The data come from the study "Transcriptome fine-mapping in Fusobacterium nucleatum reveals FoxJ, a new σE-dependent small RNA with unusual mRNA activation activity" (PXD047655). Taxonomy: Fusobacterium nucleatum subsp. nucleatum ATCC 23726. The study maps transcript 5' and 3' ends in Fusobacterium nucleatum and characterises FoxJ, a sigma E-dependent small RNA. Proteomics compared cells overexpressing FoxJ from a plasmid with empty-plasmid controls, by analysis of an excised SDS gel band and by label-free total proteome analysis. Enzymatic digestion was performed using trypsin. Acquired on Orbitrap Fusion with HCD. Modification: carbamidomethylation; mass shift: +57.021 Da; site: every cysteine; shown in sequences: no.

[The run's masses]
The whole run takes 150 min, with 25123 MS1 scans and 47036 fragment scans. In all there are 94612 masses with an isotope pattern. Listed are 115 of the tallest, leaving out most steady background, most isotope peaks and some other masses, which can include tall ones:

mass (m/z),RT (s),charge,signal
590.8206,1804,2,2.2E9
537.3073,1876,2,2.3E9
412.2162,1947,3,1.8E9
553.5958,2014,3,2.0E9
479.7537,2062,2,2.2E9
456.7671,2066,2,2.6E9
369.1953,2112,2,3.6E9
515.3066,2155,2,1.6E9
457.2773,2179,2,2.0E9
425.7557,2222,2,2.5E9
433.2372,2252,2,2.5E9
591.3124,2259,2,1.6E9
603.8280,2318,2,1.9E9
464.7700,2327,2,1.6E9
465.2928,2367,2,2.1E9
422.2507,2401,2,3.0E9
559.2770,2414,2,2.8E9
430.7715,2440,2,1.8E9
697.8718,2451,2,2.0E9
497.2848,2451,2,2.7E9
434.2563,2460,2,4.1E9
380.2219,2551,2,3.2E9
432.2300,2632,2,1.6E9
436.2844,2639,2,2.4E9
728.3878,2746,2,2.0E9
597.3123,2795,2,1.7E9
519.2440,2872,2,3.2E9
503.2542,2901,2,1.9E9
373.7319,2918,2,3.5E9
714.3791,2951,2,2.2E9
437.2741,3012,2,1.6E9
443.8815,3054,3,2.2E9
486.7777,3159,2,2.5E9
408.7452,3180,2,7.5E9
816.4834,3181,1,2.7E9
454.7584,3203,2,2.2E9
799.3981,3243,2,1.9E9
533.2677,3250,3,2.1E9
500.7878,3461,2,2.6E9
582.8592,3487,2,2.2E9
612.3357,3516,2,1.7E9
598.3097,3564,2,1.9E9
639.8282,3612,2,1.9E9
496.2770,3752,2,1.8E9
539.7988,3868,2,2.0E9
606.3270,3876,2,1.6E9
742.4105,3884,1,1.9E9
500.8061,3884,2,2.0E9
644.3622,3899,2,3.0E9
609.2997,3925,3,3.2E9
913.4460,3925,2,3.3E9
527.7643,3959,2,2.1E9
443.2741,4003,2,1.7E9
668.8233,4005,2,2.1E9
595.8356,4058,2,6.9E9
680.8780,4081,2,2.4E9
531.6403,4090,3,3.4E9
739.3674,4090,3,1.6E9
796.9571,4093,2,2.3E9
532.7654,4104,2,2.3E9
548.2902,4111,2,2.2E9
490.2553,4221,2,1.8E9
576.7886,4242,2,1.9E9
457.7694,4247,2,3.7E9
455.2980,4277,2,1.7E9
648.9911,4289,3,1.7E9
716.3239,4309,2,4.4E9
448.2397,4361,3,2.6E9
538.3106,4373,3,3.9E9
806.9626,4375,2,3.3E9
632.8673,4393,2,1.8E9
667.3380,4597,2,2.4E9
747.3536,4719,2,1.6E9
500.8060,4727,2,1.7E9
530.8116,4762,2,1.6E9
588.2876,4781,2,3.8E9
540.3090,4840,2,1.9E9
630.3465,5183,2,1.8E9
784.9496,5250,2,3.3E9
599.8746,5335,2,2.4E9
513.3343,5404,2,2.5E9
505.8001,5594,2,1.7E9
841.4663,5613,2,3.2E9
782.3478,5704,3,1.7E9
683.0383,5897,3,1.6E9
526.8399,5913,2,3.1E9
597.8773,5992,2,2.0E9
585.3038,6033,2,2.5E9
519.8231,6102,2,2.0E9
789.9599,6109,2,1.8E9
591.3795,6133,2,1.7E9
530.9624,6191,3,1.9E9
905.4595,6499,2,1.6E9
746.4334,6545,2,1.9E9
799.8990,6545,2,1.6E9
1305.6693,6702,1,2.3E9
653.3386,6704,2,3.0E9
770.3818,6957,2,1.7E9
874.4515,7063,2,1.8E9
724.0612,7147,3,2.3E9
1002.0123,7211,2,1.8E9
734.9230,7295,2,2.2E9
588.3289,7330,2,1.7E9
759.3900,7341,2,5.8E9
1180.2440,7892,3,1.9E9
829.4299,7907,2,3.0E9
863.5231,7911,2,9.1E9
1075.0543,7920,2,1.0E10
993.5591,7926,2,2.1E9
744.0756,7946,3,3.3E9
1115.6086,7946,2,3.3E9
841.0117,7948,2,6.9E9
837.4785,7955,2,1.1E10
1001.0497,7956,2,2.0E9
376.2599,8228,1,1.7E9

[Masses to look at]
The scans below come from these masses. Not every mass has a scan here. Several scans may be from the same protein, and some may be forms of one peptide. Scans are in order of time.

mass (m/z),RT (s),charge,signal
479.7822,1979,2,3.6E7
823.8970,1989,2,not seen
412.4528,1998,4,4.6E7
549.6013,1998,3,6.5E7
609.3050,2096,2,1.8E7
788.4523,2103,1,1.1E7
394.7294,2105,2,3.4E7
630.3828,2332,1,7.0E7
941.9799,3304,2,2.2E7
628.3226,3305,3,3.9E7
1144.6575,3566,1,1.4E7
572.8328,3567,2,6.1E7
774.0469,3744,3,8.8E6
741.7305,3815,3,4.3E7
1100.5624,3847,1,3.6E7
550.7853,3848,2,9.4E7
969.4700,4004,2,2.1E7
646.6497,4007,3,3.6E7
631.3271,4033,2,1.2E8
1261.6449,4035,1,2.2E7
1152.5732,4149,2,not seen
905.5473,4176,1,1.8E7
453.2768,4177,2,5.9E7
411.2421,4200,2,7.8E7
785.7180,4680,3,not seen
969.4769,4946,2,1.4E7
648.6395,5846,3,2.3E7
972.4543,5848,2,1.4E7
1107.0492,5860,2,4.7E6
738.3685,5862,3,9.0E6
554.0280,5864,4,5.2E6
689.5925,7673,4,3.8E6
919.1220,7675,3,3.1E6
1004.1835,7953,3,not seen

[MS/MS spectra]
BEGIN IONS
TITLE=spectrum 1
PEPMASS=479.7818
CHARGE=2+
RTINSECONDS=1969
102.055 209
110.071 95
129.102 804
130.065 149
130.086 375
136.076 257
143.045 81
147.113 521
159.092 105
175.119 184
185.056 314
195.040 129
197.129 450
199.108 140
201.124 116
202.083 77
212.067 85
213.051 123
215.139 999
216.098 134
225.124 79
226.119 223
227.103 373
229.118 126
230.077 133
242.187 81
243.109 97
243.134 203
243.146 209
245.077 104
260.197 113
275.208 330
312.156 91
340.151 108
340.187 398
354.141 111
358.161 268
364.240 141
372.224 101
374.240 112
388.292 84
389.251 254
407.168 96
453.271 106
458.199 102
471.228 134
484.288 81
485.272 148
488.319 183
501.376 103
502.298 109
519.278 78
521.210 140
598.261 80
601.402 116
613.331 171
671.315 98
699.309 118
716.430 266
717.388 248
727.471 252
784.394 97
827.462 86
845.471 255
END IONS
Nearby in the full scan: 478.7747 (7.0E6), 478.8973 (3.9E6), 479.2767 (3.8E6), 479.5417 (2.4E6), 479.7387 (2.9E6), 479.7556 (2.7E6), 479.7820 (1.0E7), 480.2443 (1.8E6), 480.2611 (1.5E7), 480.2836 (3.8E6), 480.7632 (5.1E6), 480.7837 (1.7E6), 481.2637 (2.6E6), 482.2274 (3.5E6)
Fragment assignments:
147.113 y1 +K
275.208 y2 +K
389.251 y3 +N
488.319 y4 +V
601.402 y5 +I
716.430 y6 +D
845.471 y7 +E
243.134 b2 +IE
358.161 b3 +D
129.102 y1-18
130.086 y1-17
372.224 y3-17
827.462 y7-18
225.124 b2-18
340.151 b3-18
215.139 a2
102.055 E immonium
Putative peptide: IEDIVNKK (prob. 99%)

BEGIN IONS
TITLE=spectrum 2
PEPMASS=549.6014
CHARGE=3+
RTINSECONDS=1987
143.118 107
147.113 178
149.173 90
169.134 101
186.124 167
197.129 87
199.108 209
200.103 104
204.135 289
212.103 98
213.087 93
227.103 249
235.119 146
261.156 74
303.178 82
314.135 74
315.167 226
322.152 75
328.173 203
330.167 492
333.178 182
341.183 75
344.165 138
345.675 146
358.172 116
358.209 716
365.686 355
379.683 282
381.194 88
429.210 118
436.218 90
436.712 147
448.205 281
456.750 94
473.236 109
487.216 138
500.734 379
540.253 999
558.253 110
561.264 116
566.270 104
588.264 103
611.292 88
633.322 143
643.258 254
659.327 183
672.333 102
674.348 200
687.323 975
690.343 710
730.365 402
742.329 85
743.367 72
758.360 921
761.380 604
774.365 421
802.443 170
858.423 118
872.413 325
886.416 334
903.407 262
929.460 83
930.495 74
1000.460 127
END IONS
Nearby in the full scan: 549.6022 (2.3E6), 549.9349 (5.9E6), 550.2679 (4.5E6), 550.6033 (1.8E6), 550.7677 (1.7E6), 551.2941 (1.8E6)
Fragment assignments:
147.113 y1 +K
204.135 y2 +G
333.178 y3 +E
448.205 y4 +D
633.322 y6 +GK
690.343 y7 +G
345.675 y7(2+)
761.380 y8 +A
381.194 y8(2+)
328.173 b4
540.253 b6 +PD
687.323 b7 +F
344.165 b7(2+)
758.360 b8 +A
379.683 b8(2+)
886.416 b9 +Q
186.124 y2-18
315.167 y3-18
672.333 y7-18
743.367 y8-18
872.413 y9-17
436.218 y9-18(2+)
436.712 y9-17(2+)
742.329 b16-17(2+)
659.327 a7
730.365 a8
858.423 a9
200.103 AQ internal
213.087 PD internal
358.172 GGKD internal
Putative peptide: GGGRPDFAQAGGKDEGK (prob. 99%)
Another precursor seems to contribute: VPESVDDPNK (2+), giving b2 197.129, y2 261.156, y3 358.209, y4 473.236, y5 588.264, y7 774.365, y8 903.407, y9 1000.460

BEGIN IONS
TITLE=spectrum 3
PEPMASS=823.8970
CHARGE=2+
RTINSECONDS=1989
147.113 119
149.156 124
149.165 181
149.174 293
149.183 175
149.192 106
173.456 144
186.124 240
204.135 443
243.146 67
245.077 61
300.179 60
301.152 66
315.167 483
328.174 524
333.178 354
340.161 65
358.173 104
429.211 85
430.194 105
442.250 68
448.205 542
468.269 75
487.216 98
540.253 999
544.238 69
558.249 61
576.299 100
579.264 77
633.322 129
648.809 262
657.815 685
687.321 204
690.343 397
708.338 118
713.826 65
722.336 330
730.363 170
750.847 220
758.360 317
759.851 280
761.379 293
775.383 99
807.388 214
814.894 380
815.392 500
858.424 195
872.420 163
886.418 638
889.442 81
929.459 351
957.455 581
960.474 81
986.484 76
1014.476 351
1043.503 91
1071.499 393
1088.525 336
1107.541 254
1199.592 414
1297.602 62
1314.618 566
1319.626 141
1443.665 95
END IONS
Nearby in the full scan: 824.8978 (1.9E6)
Same neutral mass as scan 2, in a different charge state and at about the same time. The peaks in common include scan 2's b9, y1, y2, y3, y4, y6, y7 and y8.
Fragment assignments:
147.113 y1 +K
204.135 y2 +G
333.178 y3 +E
448.205 y4 +D
576.299 y5 +K
633.322 y6 +G
690.343 y7 +G
761.379 y8 +A
889.442 y9 +Q
960.474 y10 +A
1107.541 y11 +F
1319.626 y13 +PD
328.174 b4
540.253 b6 +PD
687.321 b7 +F
758.360 b8 +A
886.418 b9 +Q
957.455 b10 +A
1014.476 b11 +G
1071.499 b12 +G
1199.592 b13 +K
1314.618 b14 +D
657.815 b14(2+)
1443.665 b15 +E
722.336 b15(2+)
750.847 b16(2+) +G
186.124 y2-18
315.167 y3-18
430.194 y4-18
872.420 y9-17
1297.602 b14-17
648.809 b14-18(2+)
713.826 b15-17(2+)
300.179 a4
730.363 a8
858.424 a9
929.459 a10
986.484 a11
1043.503 a12
814.894 precursor-18(2+)
815.392 precursor-17(2+)
243.146 GGK internal
245.077 DE internal
301.152 GKD internal
358.173 GGKD internal
Putative peptide: GGGRPDFAQAGGKDEGK (prob. 99%)

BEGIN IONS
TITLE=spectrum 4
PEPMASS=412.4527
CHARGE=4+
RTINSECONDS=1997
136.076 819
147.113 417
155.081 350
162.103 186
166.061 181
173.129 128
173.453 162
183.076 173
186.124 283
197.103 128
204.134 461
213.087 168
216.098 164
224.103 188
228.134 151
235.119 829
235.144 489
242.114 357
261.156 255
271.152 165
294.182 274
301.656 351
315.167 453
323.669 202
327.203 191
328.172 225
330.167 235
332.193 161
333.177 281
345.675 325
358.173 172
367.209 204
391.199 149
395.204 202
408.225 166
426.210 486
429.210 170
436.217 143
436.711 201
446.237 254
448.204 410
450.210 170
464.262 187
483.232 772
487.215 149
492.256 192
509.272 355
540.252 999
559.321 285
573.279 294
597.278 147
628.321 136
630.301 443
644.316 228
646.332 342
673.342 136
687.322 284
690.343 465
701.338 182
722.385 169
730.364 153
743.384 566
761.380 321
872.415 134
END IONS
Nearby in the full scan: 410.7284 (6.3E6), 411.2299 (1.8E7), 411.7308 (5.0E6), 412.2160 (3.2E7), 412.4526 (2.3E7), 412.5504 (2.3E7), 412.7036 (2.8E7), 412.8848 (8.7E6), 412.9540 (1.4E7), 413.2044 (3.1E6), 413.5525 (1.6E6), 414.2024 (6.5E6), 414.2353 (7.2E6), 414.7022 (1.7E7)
Same neutral mass as scan 2, in a different charge state and at about the same time. The peaks in common include that scan's b7, y1, y2, y3, y4, y7, y7(2+) and y8.
Fragment assignments:
147.113 y1 +K
204.134 y2 +G
333.177 y3 +E
448.204 y4 +D
690.343 y7 +GGK
345.675 y7(2+)
761.380 y8 +A
328.172 b4
540.252 b6 +PD
687.322 b7 +F
186.124 y2-18
315.167 y3-18
872.415 y9-17
436.217 y9-18(2+)
436.711 y9-17(2+)
271.152 GGR internal
358.173 GGKD internal
426.210 GRPD internal
Putative peptide: GGGRPDFAQAGGKDEGK (prob. 99%)
Another precursor seems to contribute: VYINANK (2+), giving y2 261.156, y3 332.193, y4 446.237, y5 559.321, y6 722.385

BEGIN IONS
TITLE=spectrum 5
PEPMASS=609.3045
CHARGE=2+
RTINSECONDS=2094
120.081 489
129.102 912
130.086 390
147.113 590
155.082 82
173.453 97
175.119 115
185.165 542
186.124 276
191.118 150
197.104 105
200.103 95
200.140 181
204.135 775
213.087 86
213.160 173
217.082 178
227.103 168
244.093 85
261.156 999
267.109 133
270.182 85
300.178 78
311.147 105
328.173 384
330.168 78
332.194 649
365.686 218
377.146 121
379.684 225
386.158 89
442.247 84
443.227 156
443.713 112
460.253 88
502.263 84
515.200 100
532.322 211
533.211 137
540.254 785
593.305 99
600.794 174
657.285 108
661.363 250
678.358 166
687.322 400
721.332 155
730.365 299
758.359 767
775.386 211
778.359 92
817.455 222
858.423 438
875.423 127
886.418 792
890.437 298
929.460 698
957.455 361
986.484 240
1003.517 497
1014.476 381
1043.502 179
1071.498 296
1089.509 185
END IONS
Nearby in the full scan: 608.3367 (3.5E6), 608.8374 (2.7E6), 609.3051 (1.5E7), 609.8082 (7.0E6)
Compared with scan 3, this peptide measures about 429.19 Da lighter. Recurring here: that scan's b7, b8, b9, b10, b11, b12, y1 and y2. Moved by the same mass: that scan's y7 to 261.156 (y3 here), y8 to 332.194 (y4 here), y9 to 460.253 (y5 here), y11 to 678.358 (y7 here), y13 to 890.437 (y9 here).
Fragment assignments:
147.113 y1 +K
204.135 y2 +G
261.156 y3 +G
332.194 y4 +A
460.253 y5 +Q
678.358 y7 +FA
890.437 y9 +PD
328.173 b4
540.254 b6 +PD
687.322 b7 +F
758.359 b8 +A
379.684 b8(2+)
886.418 b9 +Q
443.713 b9(2+)
957.455 b10 +A
1014.476 b11 +G
1071.498 b12 +G
129.102 y1-18
130.086 y1-17
186.124 y2-18
443.227 y5-17
311.147 b4-17
300.178 a4
730.365 a8
858.423 a9
929.460 a10
986.484 a11
1043.502 a12
600.794 precursor-17(2+)
200.103 AQ internal
213.087 PD internal
120.081 F immonium
Putative peptide: GGGRPDFAQAGGK (prob. 99%)

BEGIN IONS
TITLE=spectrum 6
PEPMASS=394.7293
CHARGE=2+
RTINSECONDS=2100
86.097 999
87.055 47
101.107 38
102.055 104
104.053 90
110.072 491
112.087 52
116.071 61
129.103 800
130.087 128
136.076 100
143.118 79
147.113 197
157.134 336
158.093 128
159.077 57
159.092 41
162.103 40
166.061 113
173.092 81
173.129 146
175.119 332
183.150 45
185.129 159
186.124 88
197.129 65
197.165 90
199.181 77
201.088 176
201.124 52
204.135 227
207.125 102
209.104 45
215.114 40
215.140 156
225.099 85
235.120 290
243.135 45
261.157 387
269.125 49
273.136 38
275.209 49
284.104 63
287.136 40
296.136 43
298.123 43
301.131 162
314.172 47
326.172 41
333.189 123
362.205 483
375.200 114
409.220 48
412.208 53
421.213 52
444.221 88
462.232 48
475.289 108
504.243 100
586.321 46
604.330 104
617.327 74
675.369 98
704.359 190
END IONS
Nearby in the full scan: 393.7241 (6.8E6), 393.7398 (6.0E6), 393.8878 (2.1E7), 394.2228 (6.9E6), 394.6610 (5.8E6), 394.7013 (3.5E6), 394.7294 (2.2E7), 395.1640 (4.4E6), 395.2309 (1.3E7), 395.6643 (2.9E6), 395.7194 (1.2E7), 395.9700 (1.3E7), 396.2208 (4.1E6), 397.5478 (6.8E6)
Fragment assignments:
147.113 y1 +K
204.135 y2 +G
261.157 y3 +G
362.205 y4 +T
475.289 y5 +I
604.330 y6 +E
675.369 y7 +A
185.129 b2 +LA
314.172 b3 +E
129.103 y1-18
130.087 y1-17
186.124 y2-18
173.092 y4-17(2+)
586.321 y6-18
157.134 a2
86.097 L/I immonium
101.107 K immonium
102.055 E immonium
Putative peptide: LAEITGGK (prob. 99%)
Another precursor seems to contribute: KIPHSLEAER (3+), giving y1 175.119, y3 375.200, y4 504.243, y5 617.327, y6 704.359

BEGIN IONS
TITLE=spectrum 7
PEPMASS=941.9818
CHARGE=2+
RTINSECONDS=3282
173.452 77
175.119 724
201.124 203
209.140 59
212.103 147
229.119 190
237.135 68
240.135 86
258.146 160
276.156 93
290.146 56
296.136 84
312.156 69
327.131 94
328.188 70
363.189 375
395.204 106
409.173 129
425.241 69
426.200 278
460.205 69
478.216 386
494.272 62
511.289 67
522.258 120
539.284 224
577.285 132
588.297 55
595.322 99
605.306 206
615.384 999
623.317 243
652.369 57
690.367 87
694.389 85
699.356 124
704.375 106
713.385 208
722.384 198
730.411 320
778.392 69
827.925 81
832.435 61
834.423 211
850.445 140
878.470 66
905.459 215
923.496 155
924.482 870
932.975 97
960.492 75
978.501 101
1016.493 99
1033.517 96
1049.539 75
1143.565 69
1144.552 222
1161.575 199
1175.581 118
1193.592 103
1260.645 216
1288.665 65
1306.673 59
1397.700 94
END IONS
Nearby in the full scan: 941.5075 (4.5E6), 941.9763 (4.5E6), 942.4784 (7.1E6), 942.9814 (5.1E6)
Fragment assignments:
276.156 y2 +EK
363.189 y3 +S
478.216 y4 +D
577.285 y5 +V
690.367 y6 +L
834.423 y8 +GS
905.459 y9 +A
1033.517 y10 +Q
1161.575 y11 +Q
1260.645 y12 +V
1397.700 y13 +H
699.356 y13(2+)
778.392 y15(2+) +GT
827.925 y16(2+) +V
229.119 b2 +EV
328.188 b3 +V
623.317 b6 +GTH
722.384 b7 +V
850.445 b8 +Q
978.501 b9 +Q
1049.539 b10 +A
1193.592 b12 +GS
1306.673 b13 +L
258.146 y2-18
460.205 y4-18
1016.493 y10-17
1143.565 y11-18
1144.552 y11-17
605.306 b6-18
704.375 b7-18
832.435 b8-18
960.492 b9-18
1175.581 b12-18
588.297 b12-18(2+)
1288.665 b13-18
201.124 a2
595.322 a6
694.389 a7
932.975 precursor-18(2+)
209.140 HV-28 internal
237.135 HV internal
296.136 GTH internal
395.204 VGTH internal
Putative peptide: EVVGTHVQQAGSLVDSEK (prob. 99%)

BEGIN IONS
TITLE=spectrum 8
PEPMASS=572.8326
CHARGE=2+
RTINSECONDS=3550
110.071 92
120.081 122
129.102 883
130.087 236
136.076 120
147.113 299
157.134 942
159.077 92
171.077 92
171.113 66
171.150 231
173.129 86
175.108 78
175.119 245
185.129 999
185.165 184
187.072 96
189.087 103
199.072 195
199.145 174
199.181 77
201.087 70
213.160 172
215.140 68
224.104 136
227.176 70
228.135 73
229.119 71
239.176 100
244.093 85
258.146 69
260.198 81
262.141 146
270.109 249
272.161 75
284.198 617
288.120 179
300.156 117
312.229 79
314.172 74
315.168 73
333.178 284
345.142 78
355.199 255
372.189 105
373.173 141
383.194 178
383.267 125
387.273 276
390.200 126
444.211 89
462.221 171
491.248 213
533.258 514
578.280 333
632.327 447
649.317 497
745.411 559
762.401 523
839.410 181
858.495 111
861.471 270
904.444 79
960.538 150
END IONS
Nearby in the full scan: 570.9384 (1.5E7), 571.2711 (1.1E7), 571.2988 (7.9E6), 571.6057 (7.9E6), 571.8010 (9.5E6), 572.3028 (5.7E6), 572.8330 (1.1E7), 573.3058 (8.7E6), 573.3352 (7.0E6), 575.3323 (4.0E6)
Fragment assignments:
147.113 y1 +K
262.141 y2 +D
390.200 y3 +Q
491.248 y4 +T
578.280 y5 +S
649.317 y6 +A
762.401 y7 +L
861.471 y8 +V
960.538 y9 +V
185.129 b2 +AI
284.198 b3 +V
383.267 b4 +V
129.102 y1-18
130.087 y1-17
372.189 y3-18
373.173 y3-17
157.134 a2
159.077 AS internal
171.077 ST-18 internal
171.150 VV-28 internal
185.165 IV-28 internal
189.087 ST internal
199.145 VV internal
213.160 IV internal
244.093 QD internal
272.161 LAS internal
312.229 IVV internal
345.142 TQD internal
Putative peptide: AIVVLASTQDK (prob. 99%)

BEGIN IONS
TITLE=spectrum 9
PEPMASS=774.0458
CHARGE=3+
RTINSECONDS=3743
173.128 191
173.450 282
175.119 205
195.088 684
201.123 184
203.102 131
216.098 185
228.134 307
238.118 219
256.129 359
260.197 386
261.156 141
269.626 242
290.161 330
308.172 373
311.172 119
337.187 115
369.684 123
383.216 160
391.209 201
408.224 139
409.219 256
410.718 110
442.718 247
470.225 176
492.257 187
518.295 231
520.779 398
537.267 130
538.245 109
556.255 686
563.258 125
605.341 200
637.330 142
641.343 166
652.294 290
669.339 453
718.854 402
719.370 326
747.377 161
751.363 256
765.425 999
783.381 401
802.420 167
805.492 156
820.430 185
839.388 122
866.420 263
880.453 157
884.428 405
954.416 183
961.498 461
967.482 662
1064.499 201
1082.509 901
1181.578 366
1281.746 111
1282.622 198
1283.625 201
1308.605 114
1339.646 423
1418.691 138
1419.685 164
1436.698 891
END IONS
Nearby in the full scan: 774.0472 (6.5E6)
Fragment assignments:
260.197 y2 +LK
765.425 y6
383.216 y6(2+)
880.453 y7 +D
967.482 y8 +S
1082.509 y9 +D
1181.578 y10 +V
1282.622 y11 +T
1339.646 y12 +G
1436.698 y13 +P
718.854 y13(2+)
195.088 b2 +HG
308.172 b3 +I
409.219 b4 +T
556.255 b5 +M(ox)
669.339 b6 +L
783.381 b7 +N
884.428 b8 +T
442.718 b8(2+)
1064.499 y9-18
1418.691 y13-18
1419.685 y13-17
290.161 b3-18
391.209 b4-18
492.257 b5-64
538.245 b5-18
269.626 b5-18(2+)
605.341 b6-64
820.430 b8-64
866.420 b8-18
641.343 a6
173.128 TV-28 internal
201.123 TV internal
216.098 NT internal
228.134 LN internal
238.118 TPG-18 internal
256.129 TPG internal
470.225 PGTVD internal
1283.625 y11 M+1
Putative peptide: HGITM(ox)LNTPGTVDSDYRGELK (prob. 99%)

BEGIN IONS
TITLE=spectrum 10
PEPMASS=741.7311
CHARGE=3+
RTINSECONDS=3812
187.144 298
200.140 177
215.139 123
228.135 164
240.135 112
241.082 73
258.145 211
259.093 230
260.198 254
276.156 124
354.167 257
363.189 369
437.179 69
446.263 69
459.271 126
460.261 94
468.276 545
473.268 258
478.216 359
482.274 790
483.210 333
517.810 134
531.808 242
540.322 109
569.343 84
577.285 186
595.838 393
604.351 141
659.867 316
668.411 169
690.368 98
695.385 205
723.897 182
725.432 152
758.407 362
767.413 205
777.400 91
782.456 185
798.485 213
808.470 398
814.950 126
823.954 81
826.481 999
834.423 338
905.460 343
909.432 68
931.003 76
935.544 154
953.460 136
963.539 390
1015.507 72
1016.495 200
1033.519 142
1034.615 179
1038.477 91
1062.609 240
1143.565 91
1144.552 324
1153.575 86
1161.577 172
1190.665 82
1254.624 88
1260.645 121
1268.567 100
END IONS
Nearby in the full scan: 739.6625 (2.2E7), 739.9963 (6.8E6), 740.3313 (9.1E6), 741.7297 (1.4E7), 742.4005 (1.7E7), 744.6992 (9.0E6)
Against scan 7, the neutral mass is about 340.22 Da heavier. Recurring here: scan 7's y4, y5, y6, y8, y9, y10, y11 and y12. Moved by the same mass: scan 7's b2 to 569.343 (b5 here), b3 to 668.411 (b6 here), b6 to 963.539 (b9 here), b7 to 1062.609 (b10 here), b8 to 1190.665 (b11 here).
Fragment assignments:
276.156 y2 +EK
363.189 y3 +S
478.216 y4 +D
577.285 y5 +V
690.368 y6 +L
777.400 y7 +S
834.423 y8 +G
905.460 y9 +A
1033.519 y10 +Q
1161.577 y11 +Q
1260.645 y12 +V
569.343 b5
668.411 b6 +V
725.432 b7 +G
826.481 b8 +T
963.539 b9 +H
482.274 b9(2+)
1062.609 b10 +V
531.808 b10(2+)
1190.665 b11 +Q
595.838 b11(2+)
659.867 b12(2+) +Q
695.385 b13(2+) +A
723.897 b14(2+) +G
767.413 b15(2+) +S
823.954 b16(2+) +L
931.003 b18(2+) +VD
258.145 y2-18
1015.507 y10-18
1016.495 y10-17
1143.565 y11-18
1144.552 y11-17
808.470 b8-18
473.268 b9-18(2+)
758.407 b15-18(2+)
814.950 b16-18(2+)
798.485 a8
935.544 a9
1034.615 a10
200.140 VQ-28 internal
228.135 VQ internal
Putative peptide: ALREVVGTHVQQAGSLVDSEK (prob. 99%)

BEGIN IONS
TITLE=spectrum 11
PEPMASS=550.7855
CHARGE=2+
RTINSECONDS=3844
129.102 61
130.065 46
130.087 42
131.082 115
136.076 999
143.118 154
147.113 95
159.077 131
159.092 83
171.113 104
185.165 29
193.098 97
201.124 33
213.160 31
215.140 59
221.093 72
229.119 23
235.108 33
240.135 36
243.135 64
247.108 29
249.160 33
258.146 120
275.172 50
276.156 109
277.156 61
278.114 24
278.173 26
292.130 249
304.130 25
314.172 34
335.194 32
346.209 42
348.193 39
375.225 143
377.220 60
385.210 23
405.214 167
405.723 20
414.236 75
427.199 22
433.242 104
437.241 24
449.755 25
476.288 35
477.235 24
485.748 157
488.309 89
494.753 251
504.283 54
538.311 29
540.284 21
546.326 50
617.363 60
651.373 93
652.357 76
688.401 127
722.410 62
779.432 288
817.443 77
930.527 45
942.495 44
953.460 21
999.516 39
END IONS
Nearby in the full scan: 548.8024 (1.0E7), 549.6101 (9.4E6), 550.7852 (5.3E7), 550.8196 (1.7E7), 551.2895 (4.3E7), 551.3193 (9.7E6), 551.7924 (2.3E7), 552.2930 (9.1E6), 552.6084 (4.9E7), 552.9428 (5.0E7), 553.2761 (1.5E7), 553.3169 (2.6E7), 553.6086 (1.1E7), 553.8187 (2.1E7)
Fragment assignments:
147.113 y1 +K
276.156 y2 +E
375.225 y3 +V
488.309 y4 +L
651.373 y5 +Y
722.410 y6 +A
779.432 y7 +G
942.495 y8 +Y
999.516 y9 +G
159.077 b2 +TG
129.102 y1-18
130.087 y1-17
258.146 y2-18
304.130 b3-18
131.082 a2
185.165 LV-28 internal
193.098 GY-28 internal
201.124 VE-28 internal
213.160 LV internal
221.093 GY internal
229.119 VE internal
235.108 AY internal
249.160 YL-28 internal
277.156 YL internal
278.114 GYG internal
292.130 YGA internal
348.193 AYL internal
405.214 GAYL internal
136.076 Y immonium
Putative peptide: TGYGAYLVEK (prob. 99%)

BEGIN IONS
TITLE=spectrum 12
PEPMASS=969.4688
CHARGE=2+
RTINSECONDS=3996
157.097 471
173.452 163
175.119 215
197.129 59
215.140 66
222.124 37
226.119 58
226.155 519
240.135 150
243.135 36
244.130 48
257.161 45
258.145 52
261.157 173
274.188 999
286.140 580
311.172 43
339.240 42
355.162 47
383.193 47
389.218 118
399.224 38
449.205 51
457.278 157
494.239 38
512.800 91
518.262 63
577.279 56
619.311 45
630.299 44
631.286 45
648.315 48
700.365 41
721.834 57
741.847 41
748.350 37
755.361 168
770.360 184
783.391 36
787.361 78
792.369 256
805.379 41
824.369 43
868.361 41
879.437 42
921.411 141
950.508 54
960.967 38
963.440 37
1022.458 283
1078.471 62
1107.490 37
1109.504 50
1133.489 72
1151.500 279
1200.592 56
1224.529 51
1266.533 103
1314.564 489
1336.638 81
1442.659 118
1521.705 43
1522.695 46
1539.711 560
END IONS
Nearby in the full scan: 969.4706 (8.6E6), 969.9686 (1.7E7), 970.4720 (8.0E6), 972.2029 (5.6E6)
Fragment assignments:
175.119 y1 +R
274.188 y2 +V
389.218 y3 +D
577.279 y5 +GM
648.315 y6 +A
792.369 y8 +GS
921.411 y9 +E
1022.458 y10 +T
1151.500 y11 +E
1314.564 y12 +Y
1442.659 y13 +K
721.834 y13(2+)
1539.711 y14 +P
770.360 y14(2+)
157.097 b2 +GV
286.140 b3 +E
399.224 b4 +L
257.161 y2-17
630.299 y6-18
631.286 y6-17
1133.489 y11-18
1521.705 y14-18
1522.695 y14-17
824.369 b16-17(2+)
258.145 a3
215.140 EL-28 internal
226.155 PK internal
243.135 EL internal
339.240 LPK internal
518.262 PKYE internal
619.311 PKYET internal
748.350 PKYETE internal
Putative peptide: GVELPKYETEGSAGMDVR (prob. 99%)

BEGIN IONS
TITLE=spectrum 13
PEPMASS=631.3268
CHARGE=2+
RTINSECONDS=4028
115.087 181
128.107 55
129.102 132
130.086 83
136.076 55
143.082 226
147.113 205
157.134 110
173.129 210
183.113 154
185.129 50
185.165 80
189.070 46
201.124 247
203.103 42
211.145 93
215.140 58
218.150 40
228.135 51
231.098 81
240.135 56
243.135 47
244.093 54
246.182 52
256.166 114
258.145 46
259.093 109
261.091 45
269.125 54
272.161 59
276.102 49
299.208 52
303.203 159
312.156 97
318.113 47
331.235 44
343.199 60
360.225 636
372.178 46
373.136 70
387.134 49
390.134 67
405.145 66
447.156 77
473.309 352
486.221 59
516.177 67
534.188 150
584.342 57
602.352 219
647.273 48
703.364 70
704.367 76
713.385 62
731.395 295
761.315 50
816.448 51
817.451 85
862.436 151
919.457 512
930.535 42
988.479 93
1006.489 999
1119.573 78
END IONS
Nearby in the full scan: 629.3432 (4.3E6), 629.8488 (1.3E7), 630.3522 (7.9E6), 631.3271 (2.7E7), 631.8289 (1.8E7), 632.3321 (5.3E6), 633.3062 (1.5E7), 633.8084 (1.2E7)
Fragment assignments:
147.113 y1 +K
246.182 y2 +V
303.203 y3 +G
360.225 y4 +G
473.309 y5 +I
602.352 y6 +E
731.395 y7 +E
862.436 y8 +M
919.457 y9 +G
1006.489 y10 +S
1119.573 y11 +I
143.082 b2 +AA
256.166 b3 +I
343.199 b4 +S
129.102 y1-18
130.086 y1-17
584.342 y6-18
713.385 y7-18
988.479 y10-18
115.087 a2
157.134 AI-28 internal
173.129 IS-28 internal
183.113 IS-18 internal
185.129 AI internal
189.070 GM internal
201.124 IS internal
215.140 EI-28 internal
228.135 IGG internal
231.098 EE-28 internal
240.135 ISG-18 internal
243.135 EI internal
258.145 ISG internal
259.093 EE internal
261.091 ME internal
272.161 AIS internal
276.102 SGM internal
318.113 GME internal
372.178 EEI internal
390.134 MEE internal
405.145 SGME internal
447.156 GMEE internal
Putative peptide: AAISGMEEIGGVK (prob. 99%)

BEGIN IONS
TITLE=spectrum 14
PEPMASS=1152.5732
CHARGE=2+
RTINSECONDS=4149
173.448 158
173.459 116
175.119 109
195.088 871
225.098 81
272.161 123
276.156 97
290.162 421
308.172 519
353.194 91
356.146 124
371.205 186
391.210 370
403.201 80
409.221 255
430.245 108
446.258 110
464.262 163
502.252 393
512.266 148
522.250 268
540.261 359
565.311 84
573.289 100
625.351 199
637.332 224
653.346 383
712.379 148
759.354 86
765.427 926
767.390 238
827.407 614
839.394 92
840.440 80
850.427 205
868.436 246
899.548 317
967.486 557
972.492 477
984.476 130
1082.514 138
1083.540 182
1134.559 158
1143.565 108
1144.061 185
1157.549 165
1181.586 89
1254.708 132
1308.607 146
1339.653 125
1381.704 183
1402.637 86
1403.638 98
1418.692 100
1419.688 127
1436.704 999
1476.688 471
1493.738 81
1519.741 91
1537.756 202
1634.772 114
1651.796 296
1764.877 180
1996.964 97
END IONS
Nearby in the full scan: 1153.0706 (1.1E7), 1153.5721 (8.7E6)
Compared with scan 9, this peptide measures about 15.98 Da lighter. Recurring here: scan 9's b3, b4, y6, y8, y9, y10, y12 and y13. Moved by the same mass: that scan's b5 to 540.261, b6 to 653.346, b7 to 767.390, b8 to 868.436.
Fragment assignments:
446.258 y4
765.427 y6 +YR
967.486 y8 +SD
1082.514 y9 +D
1181.586 y10 +V
1339.653 y12 +GT
1436.704 y13 +P
1537.756 y14 +T
1651.796 y15 +N
1764.877 y16 +L
1996.964 y18 +TM
195.088 b2 +HG
308.172 b3 +I
409.221 b4 +T
540.261 b5 +M
653.346 b6 +L
767.390 b7 +N
868.436 b8 +T
1418.692 y13-18
1419.688 y13-17
1519.741 y14-18
1634.772 y15-17
290.162 b3-18
391.210 b4-18
522.250 b5-18
850.427 b8-18
512.266 a5
625.351 a6
840.440 a8
1143.565 precursor-18(2+)
1144.061 precursor-17(2+)
272.161 GIT internal
403.201 GITM internal
Putative peptide: HGITMLNTPGTVDSDYRGELK (prob. 99%)

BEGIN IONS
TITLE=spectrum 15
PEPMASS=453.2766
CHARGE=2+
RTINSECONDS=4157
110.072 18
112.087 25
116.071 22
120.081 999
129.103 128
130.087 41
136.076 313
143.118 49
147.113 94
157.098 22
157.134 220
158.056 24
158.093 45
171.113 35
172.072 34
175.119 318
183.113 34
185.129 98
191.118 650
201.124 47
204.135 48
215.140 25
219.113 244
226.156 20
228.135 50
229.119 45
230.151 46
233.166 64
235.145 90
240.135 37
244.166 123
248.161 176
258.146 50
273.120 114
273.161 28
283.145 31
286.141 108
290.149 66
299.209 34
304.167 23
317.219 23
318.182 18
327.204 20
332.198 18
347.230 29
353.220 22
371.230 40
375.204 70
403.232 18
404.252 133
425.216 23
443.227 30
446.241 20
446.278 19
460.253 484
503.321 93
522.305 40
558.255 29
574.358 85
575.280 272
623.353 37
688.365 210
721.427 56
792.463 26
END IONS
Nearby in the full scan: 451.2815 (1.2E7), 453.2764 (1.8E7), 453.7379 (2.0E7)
Fragment assignments:
147.113 y1 +K
248.161 y2 +T
347.230 y3 +V
404.252 y4 +G
503.321 y5 +V
574.358 y6 +A
721.427 y7 +F
792.463 y8 +A
185.129 b2 +LA
332.198 b3 +F
403.232 b4 +A
129.103 y1-18
130.087 y1-17
230.151 y2-18
157.134 a2
228.135 AVG internal
240.135 GVT-18 internal
258.146 GVT internal
290.149 AFA internal
318.182 FAV internal
327.204 AVGV internal
375.204 FAVG internal
120.081 F immonium
Putative peptide: LAFAVGVTK (prob. 99%)

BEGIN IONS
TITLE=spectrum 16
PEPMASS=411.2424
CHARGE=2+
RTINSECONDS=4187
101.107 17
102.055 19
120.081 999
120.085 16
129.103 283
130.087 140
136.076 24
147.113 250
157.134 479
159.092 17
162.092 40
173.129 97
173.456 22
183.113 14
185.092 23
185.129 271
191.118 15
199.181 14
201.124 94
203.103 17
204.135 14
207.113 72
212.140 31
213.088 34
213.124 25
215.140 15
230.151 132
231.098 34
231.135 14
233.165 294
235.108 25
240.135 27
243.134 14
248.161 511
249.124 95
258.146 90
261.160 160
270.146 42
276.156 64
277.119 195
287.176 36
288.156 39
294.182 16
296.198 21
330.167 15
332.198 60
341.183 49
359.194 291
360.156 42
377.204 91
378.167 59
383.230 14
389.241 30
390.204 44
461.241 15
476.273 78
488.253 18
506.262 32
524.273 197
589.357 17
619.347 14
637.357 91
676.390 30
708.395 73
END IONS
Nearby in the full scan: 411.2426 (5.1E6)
Fragment assignments:
147.113 y1 +K
248.161 y2 +T
377.204 y3 +E
524.273 y4 +F
637.357 y5 +L
708.395 y6 +A
185.129 b2 +LA
129.103 y1-18
130.087 y1-17
230.151 y2-18
231.135 y2-17
359.194 y3-18
506.262 y4-18
619.347 y5-18
157.134 a2
203.103 ET-28 internal
213.088 ET-18 internal
231.098 ET internal
233.165 LF-28 internal
249.124 FE-28 internal
261.160 LF internal
277.119 FE internal
332.198 ALF internal
360.156 FET-18 internal
378.167 FET internal
390.204 LFE internal
461.241 ALFE internal
101.107 K immonium
102.055 E immonium
120.081 F immonium
Putative peptide: LALFETK (prob. 99%)

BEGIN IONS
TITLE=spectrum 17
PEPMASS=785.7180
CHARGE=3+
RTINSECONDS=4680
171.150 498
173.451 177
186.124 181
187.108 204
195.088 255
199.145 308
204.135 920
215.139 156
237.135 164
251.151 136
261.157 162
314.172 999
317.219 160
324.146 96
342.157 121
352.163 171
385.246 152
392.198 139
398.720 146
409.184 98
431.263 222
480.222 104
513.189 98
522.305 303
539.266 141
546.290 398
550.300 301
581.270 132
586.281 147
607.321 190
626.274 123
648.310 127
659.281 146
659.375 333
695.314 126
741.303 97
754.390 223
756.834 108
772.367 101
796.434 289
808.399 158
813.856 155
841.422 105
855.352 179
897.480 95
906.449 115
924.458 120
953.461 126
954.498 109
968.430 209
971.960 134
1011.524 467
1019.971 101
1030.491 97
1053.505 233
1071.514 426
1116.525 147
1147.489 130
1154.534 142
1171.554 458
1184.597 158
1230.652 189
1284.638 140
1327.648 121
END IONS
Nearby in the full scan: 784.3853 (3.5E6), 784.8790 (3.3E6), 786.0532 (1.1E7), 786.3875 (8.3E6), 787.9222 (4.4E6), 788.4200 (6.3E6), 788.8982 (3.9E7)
Fragment assignments:
204.135 y2 +GK
317.219 y3 +I
431.263 y4 +N
546.290 y5 +D
659.375 y6 +I
796.434 y7 +H
398.720 y7(2+)
897.480 y8 +T
954.498 y9 +G
1011.524 y10 +G
1171.554 y11 +C
586.281 y11(2+)
1284.638 y12 +L
971.960 y18(2+)
199.145 b2 +VV
314.172 b3 +D
550.300 b5 +VH
607.321 b6 +G
754.390 b7 +F
841.422 b8 +S
1071.514 b10 +TE
1184.597 b11 +L
1019.971 b19(2+)
186.124 y2-18
187.108 y2-17
1154.534 y11-17
924.458 b9-18
1053.505 b10-18
171.150 a2
522.305 a5
195.088 HG internal
237.135 VH internal
251.151 HI internal
342.157 HGF internal
352.163 DVH internal
409.184 DVHG internal
480.222 HIDN internal
Putative peptide: VVDVHGFSTELCGGTHIDNIGK (prob. 99%)

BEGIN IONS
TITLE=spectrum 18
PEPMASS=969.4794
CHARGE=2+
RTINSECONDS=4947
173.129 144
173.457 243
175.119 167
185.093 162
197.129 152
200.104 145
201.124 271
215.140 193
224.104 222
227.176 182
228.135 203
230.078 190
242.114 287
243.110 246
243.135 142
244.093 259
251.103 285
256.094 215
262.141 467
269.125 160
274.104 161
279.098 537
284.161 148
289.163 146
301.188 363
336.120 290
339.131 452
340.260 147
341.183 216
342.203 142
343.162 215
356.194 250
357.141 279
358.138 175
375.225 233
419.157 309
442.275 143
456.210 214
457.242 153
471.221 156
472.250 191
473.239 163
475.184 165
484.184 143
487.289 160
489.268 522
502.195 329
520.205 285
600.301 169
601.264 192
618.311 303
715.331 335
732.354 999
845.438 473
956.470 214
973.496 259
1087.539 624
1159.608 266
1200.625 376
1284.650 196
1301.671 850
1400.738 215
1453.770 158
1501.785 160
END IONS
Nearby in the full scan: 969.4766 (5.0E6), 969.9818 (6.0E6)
Fragment assignments:
262.141 y2 +DK
375.225 y3 +L
489.268 y4 +N
618.311 y5 +E
732.354 y6 +N
845.438 y7 +I
973.496 y8 +Q
1087.539 y9 +N
1200.625 y10 +L
1301.671 y11 +T
1400.738 y12 +V
1501.785 y13 +T
279.098 b2 +YN(deam)
336.120 b3 +G
600.301 y5-18
715.331 y6-17
956.470 y8-17
1284.650 y11-17
419.157 b4-18
520.205 b5-18
251.103 a2
173.129 TV-28 internal
197.129 TL-18 internal
201.124 TV internal
215.140 TL internal
228.135 LN internal
243.110 NQ internal
244.093 NE internal
256.094 N(deam)GT-18 internal
274.104 N(deam)GT internal
343.162 NLD internal
356.194 LNQ internal
358.138 NEN internal
457.242 TLNQ internal
471.221 INEN internal
Putative peptide: YN(deam)GTTVTLNQINENLDK (prob. 98%)

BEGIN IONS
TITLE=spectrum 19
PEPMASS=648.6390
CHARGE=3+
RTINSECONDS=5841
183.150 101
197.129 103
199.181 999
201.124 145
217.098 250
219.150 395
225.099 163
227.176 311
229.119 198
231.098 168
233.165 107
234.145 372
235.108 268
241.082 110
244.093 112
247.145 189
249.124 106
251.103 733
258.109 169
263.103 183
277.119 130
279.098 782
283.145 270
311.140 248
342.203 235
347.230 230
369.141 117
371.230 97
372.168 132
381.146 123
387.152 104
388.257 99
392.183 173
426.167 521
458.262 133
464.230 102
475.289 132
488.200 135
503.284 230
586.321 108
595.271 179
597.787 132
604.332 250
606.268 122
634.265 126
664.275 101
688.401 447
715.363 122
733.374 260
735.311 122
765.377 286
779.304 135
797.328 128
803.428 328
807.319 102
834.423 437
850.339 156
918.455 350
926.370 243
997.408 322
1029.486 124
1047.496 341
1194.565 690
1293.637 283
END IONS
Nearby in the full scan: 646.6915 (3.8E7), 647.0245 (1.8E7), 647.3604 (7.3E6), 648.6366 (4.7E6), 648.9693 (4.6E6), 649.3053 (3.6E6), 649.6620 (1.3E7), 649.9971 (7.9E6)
Fragment assignments:
234.145 y2 +SK
347.230 y3 +L
475.289 y4 +Q
604.332 y5 +E
733.374 y6 +E
834.423 y7 +T
263.103 b2 +FD
634.265 b5 +FSH
797.328 b6 +Y
926.370 b7 +E
997.408 b8 +A
606.268 b10(2+) +LT
735.311 b12(2+) +EE
458.262 y4-17
586.321 y5-18
715.363 y6-18
235.108 a2
369.141 EEQ-18 internal
372.168 FSH internal
387.152 EEQ internal
488.200 TEEQ internal
Putative peptide: FDFSHYEALTEEQLSK (prob. 99%)
Another precursor seems to contribute: ILDYFVFEDDGKDQIK (3+), giving b2 227.176, b3 342.203, y3 388.257, y4 503.284, y6 688.401, y7 803.428, y8 918.455, y9 1047.496, y10 1194.565, y11 1293.637

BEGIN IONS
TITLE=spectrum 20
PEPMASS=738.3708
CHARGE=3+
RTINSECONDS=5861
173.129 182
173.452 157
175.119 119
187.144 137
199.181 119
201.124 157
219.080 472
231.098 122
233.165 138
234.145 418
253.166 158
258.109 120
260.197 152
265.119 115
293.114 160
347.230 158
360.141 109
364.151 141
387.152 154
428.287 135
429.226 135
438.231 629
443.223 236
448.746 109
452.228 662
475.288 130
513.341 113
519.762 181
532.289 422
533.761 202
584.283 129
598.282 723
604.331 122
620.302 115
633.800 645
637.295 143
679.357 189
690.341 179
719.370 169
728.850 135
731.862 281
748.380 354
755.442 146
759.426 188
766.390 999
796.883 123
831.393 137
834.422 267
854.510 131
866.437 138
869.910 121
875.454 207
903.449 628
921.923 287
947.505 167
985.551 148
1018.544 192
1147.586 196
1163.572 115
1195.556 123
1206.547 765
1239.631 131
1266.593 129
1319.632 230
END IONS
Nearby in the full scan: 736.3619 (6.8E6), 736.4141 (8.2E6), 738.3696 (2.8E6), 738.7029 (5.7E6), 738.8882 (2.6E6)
Against scan 19, this peptide measures about 269.20 Da heavier. The peaks in common include that scan's y2, y3, y4, y5 and y7. Shifted by that mass, divided by the ion's charge: scan 19's b2 to 532.289 (b4 here), b5 to 903.449 (b7 here), b7 to 1195.556 (b9 here), b8 to 1266.593 (b10 here), b12(2+) to 869.910 (b14(2+) here).
Fragment assignments:
234.145 y2 +SK
347.230 y3 +L
475.288 y4 +Q
604.331 y5 +E
834.422 y7 +TE
947.505 y8 +L
1018.544 y9 +A
1147.586 y10 +E
532.289 b4
679.357 b5 +F
766.390 b6 +S
903.449 b7 +H
452.228 b7(2+)
533.761 b8(2+) +Y
1195.556 b9 +E
598.282 b9(2+)
1266.593 b10 +A
633.800 b10(2+)
690.341 b11(2+) +L
869.910 b14(2+) +TEE
253.166 b2-17
748.380 b6-18
443.223 b7-18(2+)
731.862 b12-18(2+)
875.454 a7
173.129 LS-28 internal
201.124 LS internal
231.098 TE internal
258.109 EQ internal
265.119 YE-28 internal
293.114 YE internal
360.141 TEE internal
364.151 YEA internal
387.152 EEQ internal
Putative peptide: LRFDFSHYEALTEEQLSK (prob. 99%)

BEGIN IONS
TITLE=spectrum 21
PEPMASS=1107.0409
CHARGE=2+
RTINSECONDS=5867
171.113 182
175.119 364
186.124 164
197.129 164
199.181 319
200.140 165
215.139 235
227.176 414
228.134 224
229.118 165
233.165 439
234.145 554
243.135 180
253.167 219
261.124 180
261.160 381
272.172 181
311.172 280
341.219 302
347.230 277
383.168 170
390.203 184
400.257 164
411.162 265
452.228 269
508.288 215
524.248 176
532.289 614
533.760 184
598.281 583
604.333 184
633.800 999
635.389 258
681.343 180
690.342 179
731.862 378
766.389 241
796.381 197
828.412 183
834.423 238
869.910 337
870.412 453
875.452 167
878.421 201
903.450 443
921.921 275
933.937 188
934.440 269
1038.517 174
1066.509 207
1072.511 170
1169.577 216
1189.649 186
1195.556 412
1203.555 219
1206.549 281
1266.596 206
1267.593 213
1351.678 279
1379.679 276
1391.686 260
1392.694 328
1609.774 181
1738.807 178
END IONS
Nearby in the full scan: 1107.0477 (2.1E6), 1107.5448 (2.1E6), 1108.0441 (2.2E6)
Same neutral mass as scan 20, in a different charge state and at about the same time. The peaks in common include scan 20's b10, b10(2+), b11(2+), b14(2+), y2, y3, y5 and y7.
Fragment assignments:
234.145 y2 +SK
347.230 y3 +L
604.333 y5 +EQ
834.423 y7 +TE
532.289 b4
766.389 b6 +FS
903.450 b7 +H
1066.509 b8 +Y
1195.556 b9 +E
598.281 b9(2+)
1266.596 b10 +A
633.800 b10(2+)
1379.679 b11 +L
690.342 b11(2+)
1609.774 b13 +TE
1738.807 b14 +E
869.910 b14(2+)
933.937 b15(2+) +Q
253.167 b2-17
681.343 b11-18(2+)
731.862 b12-18(2+)
796.381 b13-18(2+)
875.452 a7
1038.517 a8
1351.678 a11
197.129 LT-18 internal
215.139 LT internal
870.412 b14(2+) M+1
934.440 b15(2+) M+1
1267.593 b10 M+1
Putative peptide: LRFDFSHYEALTEEQLSK (prob. 90%)

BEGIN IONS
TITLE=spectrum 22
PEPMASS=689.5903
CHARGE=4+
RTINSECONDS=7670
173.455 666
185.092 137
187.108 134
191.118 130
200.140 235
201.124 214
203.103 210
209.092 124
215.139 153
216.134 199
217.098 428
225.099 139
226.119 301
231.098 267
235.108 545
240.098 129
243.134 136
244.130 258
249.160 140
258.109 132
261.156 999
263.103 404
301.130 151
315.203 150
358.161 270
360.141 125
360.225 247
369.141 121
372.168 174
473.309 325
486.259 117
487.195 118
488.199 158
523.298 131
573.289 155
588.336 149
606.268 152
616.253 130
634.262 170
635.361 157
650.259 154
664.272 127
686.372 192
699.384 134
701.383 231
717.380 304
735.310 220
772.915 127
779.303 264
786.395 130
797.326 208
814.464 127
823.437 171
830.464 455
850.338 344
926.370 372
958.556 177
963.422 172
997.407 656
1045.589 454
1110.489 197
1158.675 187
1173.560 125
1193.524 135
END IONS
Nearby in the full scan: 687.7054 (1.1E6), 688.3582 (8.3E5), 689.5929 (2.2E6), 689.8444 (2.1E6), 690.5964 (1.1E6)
Against scan 19, this peptide measures about 811.44 Da heavier. Recurring here: that scan's b2, b5, b6, b7, b8, b10(2+) and b12(2+). Shifted by that mass: that scan's y2 to 1045.589 (y9 here), y3 to 1158.675 (y10 here).
Fragment assignments:
261.156 y2 +NK
360.225 y3 +V
473.309 y4 +I
588.336 y5 +D
717.380 y6 +E
830.464 y7 +I
958.556 y8 +K
1045.589 y9 +S
523.298 y9(2+)
1158.675 y10 +L
772.915 y13(2+) +EEQ
823.437 y14(2+) +T
263.103 b2 +FD
634.262 b5 +FSH
797.326 b6 +Y
926.370 b7 +E
997.407 b8 +A
1110.489 b9 +L
606.268 b10(2+) +T
735.310 b12(2+) +EE
244.130 y2-17
635.361 y11-17(2+)
699.384 y12-18(2+)
616.253 b5-18
1193.524 b10-18
235.108 a2
201.124 LS internal
203.103 TE-28 internal
215.139 LT internal
216.134 SK internal
225.099 SH internal
231.098 TE internal
240.098 EQ-18 internal
243.134 IE internal
258.109 EQ internal
301.130 HY internal
358.161 IED internal
360.141 TEE internal
372.168 FSH internal
486.259 KIED internal
487.195 DFSH internal
488.199 TEEQ internal
Putative peptide: FDFSHYEALTEEQLSKIEDIVNK (prob. 99%)

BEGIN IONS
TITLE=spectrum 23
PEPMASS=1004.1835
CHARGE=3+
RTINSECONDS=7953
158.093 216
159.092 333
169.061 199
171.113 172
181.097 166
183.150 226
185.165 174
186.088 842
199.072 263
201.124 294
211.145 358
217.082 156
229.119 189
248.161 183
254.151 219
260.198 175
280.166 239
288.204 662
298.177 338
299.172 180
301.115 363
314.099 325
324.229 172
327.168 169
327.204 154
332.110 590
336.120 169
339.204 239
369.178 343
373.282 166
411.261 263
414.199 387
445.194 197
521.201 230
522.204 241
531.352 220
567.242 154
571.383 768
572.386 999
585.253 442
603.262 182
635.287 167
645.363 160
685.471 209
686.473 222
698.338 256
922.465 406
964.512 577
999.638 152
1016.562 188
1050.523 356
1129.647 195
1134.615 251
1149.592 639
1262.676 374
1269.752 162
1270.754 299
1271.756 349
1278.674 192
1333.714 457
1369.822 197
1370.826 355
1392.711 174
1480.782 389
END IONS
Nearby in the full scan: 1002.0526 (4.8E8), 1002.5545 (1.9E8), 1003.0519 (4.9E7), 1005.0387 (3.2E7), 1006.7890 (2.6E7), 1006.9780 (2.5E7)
Fragment assignments: none made
Putative peptide: not identified
Some peaks fit a peptide that may have been co-isolated: DTDLGTIPTVIYAWANGSGIGNFDSALLK (3+), giving b2 217.082, y2 260.198, b3 332.110, y3 373.282, b4 445.194, y5 531.352, b6 603.262, y9 964.512, y11 1134.615, y13 1278.674, y14 1392.711

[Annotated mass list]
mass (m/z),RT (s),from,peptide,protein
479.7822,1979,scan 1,IEDIVNKK,alaS
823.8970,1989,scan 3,GGGRPDFAQAGGKDEGK,alaS
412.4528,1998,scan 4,GGGRPDFAQAGGKDEGK,alaS
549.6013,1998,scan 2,GGGRPDFAQAGGKDEGK,alaS
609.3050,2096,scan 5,GGGRPDFAQAGGK,alaS
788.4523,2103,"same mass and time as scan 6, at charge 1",LAEITGGK,alaS
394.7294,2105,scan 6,LAEITGGK,alaS
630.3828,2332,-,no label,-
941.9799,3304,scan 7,EVVGTHVQQAGSLVDSEK,alaS
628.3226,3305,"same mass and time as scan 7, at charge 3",EVVGTHVQQAGSLVDSEK,alaS
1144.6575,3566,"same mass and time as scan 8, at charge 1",AIVVLASTQDK,alaS
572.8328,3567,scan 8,AIVVLASTQDK,alaS
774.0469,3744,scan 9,HGITM(ox)LNTPGTVDSDYRGELK,dut
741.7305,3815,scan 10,ALREVVGTHVQQAGSLVDSEK,alaS
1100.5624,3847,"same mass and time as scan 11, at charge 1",TGYGAYLVEK,alaS
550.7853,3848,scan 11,TGYGAYLVEK,alaS
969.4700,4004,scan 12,GVELPKYETEGSAGMDVR,dut
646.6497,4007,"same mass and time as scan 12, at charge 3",GVELPKYETEGSAGMDVR,dut
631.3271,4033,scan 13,AAISGMEEIGGVK,alaS
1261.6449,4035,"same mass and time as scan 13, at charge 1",AAISGMEEIGGVK,alaS
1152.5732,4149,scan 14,HGITMLNTPGTVDSDYRGELK,dut
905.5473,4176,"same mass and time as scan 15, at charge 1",LAFAVGVTK,alaS
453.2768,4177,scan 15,LAFAVGVTK,alaS
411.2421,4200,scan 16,LALFETK,alaS
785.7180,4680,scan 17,VVDVHGFSTELCGGTHIDNIGK,alaS
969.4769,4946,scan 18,YN(deam)GTTVTLNQINENLDK,secF
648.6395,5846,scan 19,FDFSHYEALTEEQLSK,alaS
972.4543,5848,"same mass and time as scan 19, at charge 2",FDFSHYEALTEEQLSK,alaS
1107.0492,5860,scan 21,LRFDFSHYEALTEEQLSK,alaS
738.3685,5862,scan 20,LRFDFSHYEALTEEQLSK,alaS
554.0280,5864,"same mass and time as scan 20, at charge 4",LRFDFSHYEALTEEQLSK,alaS
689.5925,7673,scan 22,FDFSHYEALTEEQLSKIEDIVNK,alaS
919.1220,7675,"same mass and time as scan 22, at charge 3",FDFSHYEALTEEQLSKIEDIVNK,alaS
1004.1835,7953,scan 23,no label,-

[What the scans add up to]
- Scans 1, 2, 3, 4, 5, 6, 7, 8, 10, 11, 13, 15, 16, 17, 19, 20, 21 and 22: 15 peptides of Alanine--tRNA ligase (alaS, D5RBP3). These scans cover residues 565-611, 647-668, 691-700, 745-764, 792-811 and 826-850 of its 867 residues.
- Scans 9, 12 and 14: 2 peptides of Deoxyuridine 5'-triphosphate nucleotidohydrolase (dut, Q8RER7). These scans cover residues 13-30 and 73-93 of its 146 residues.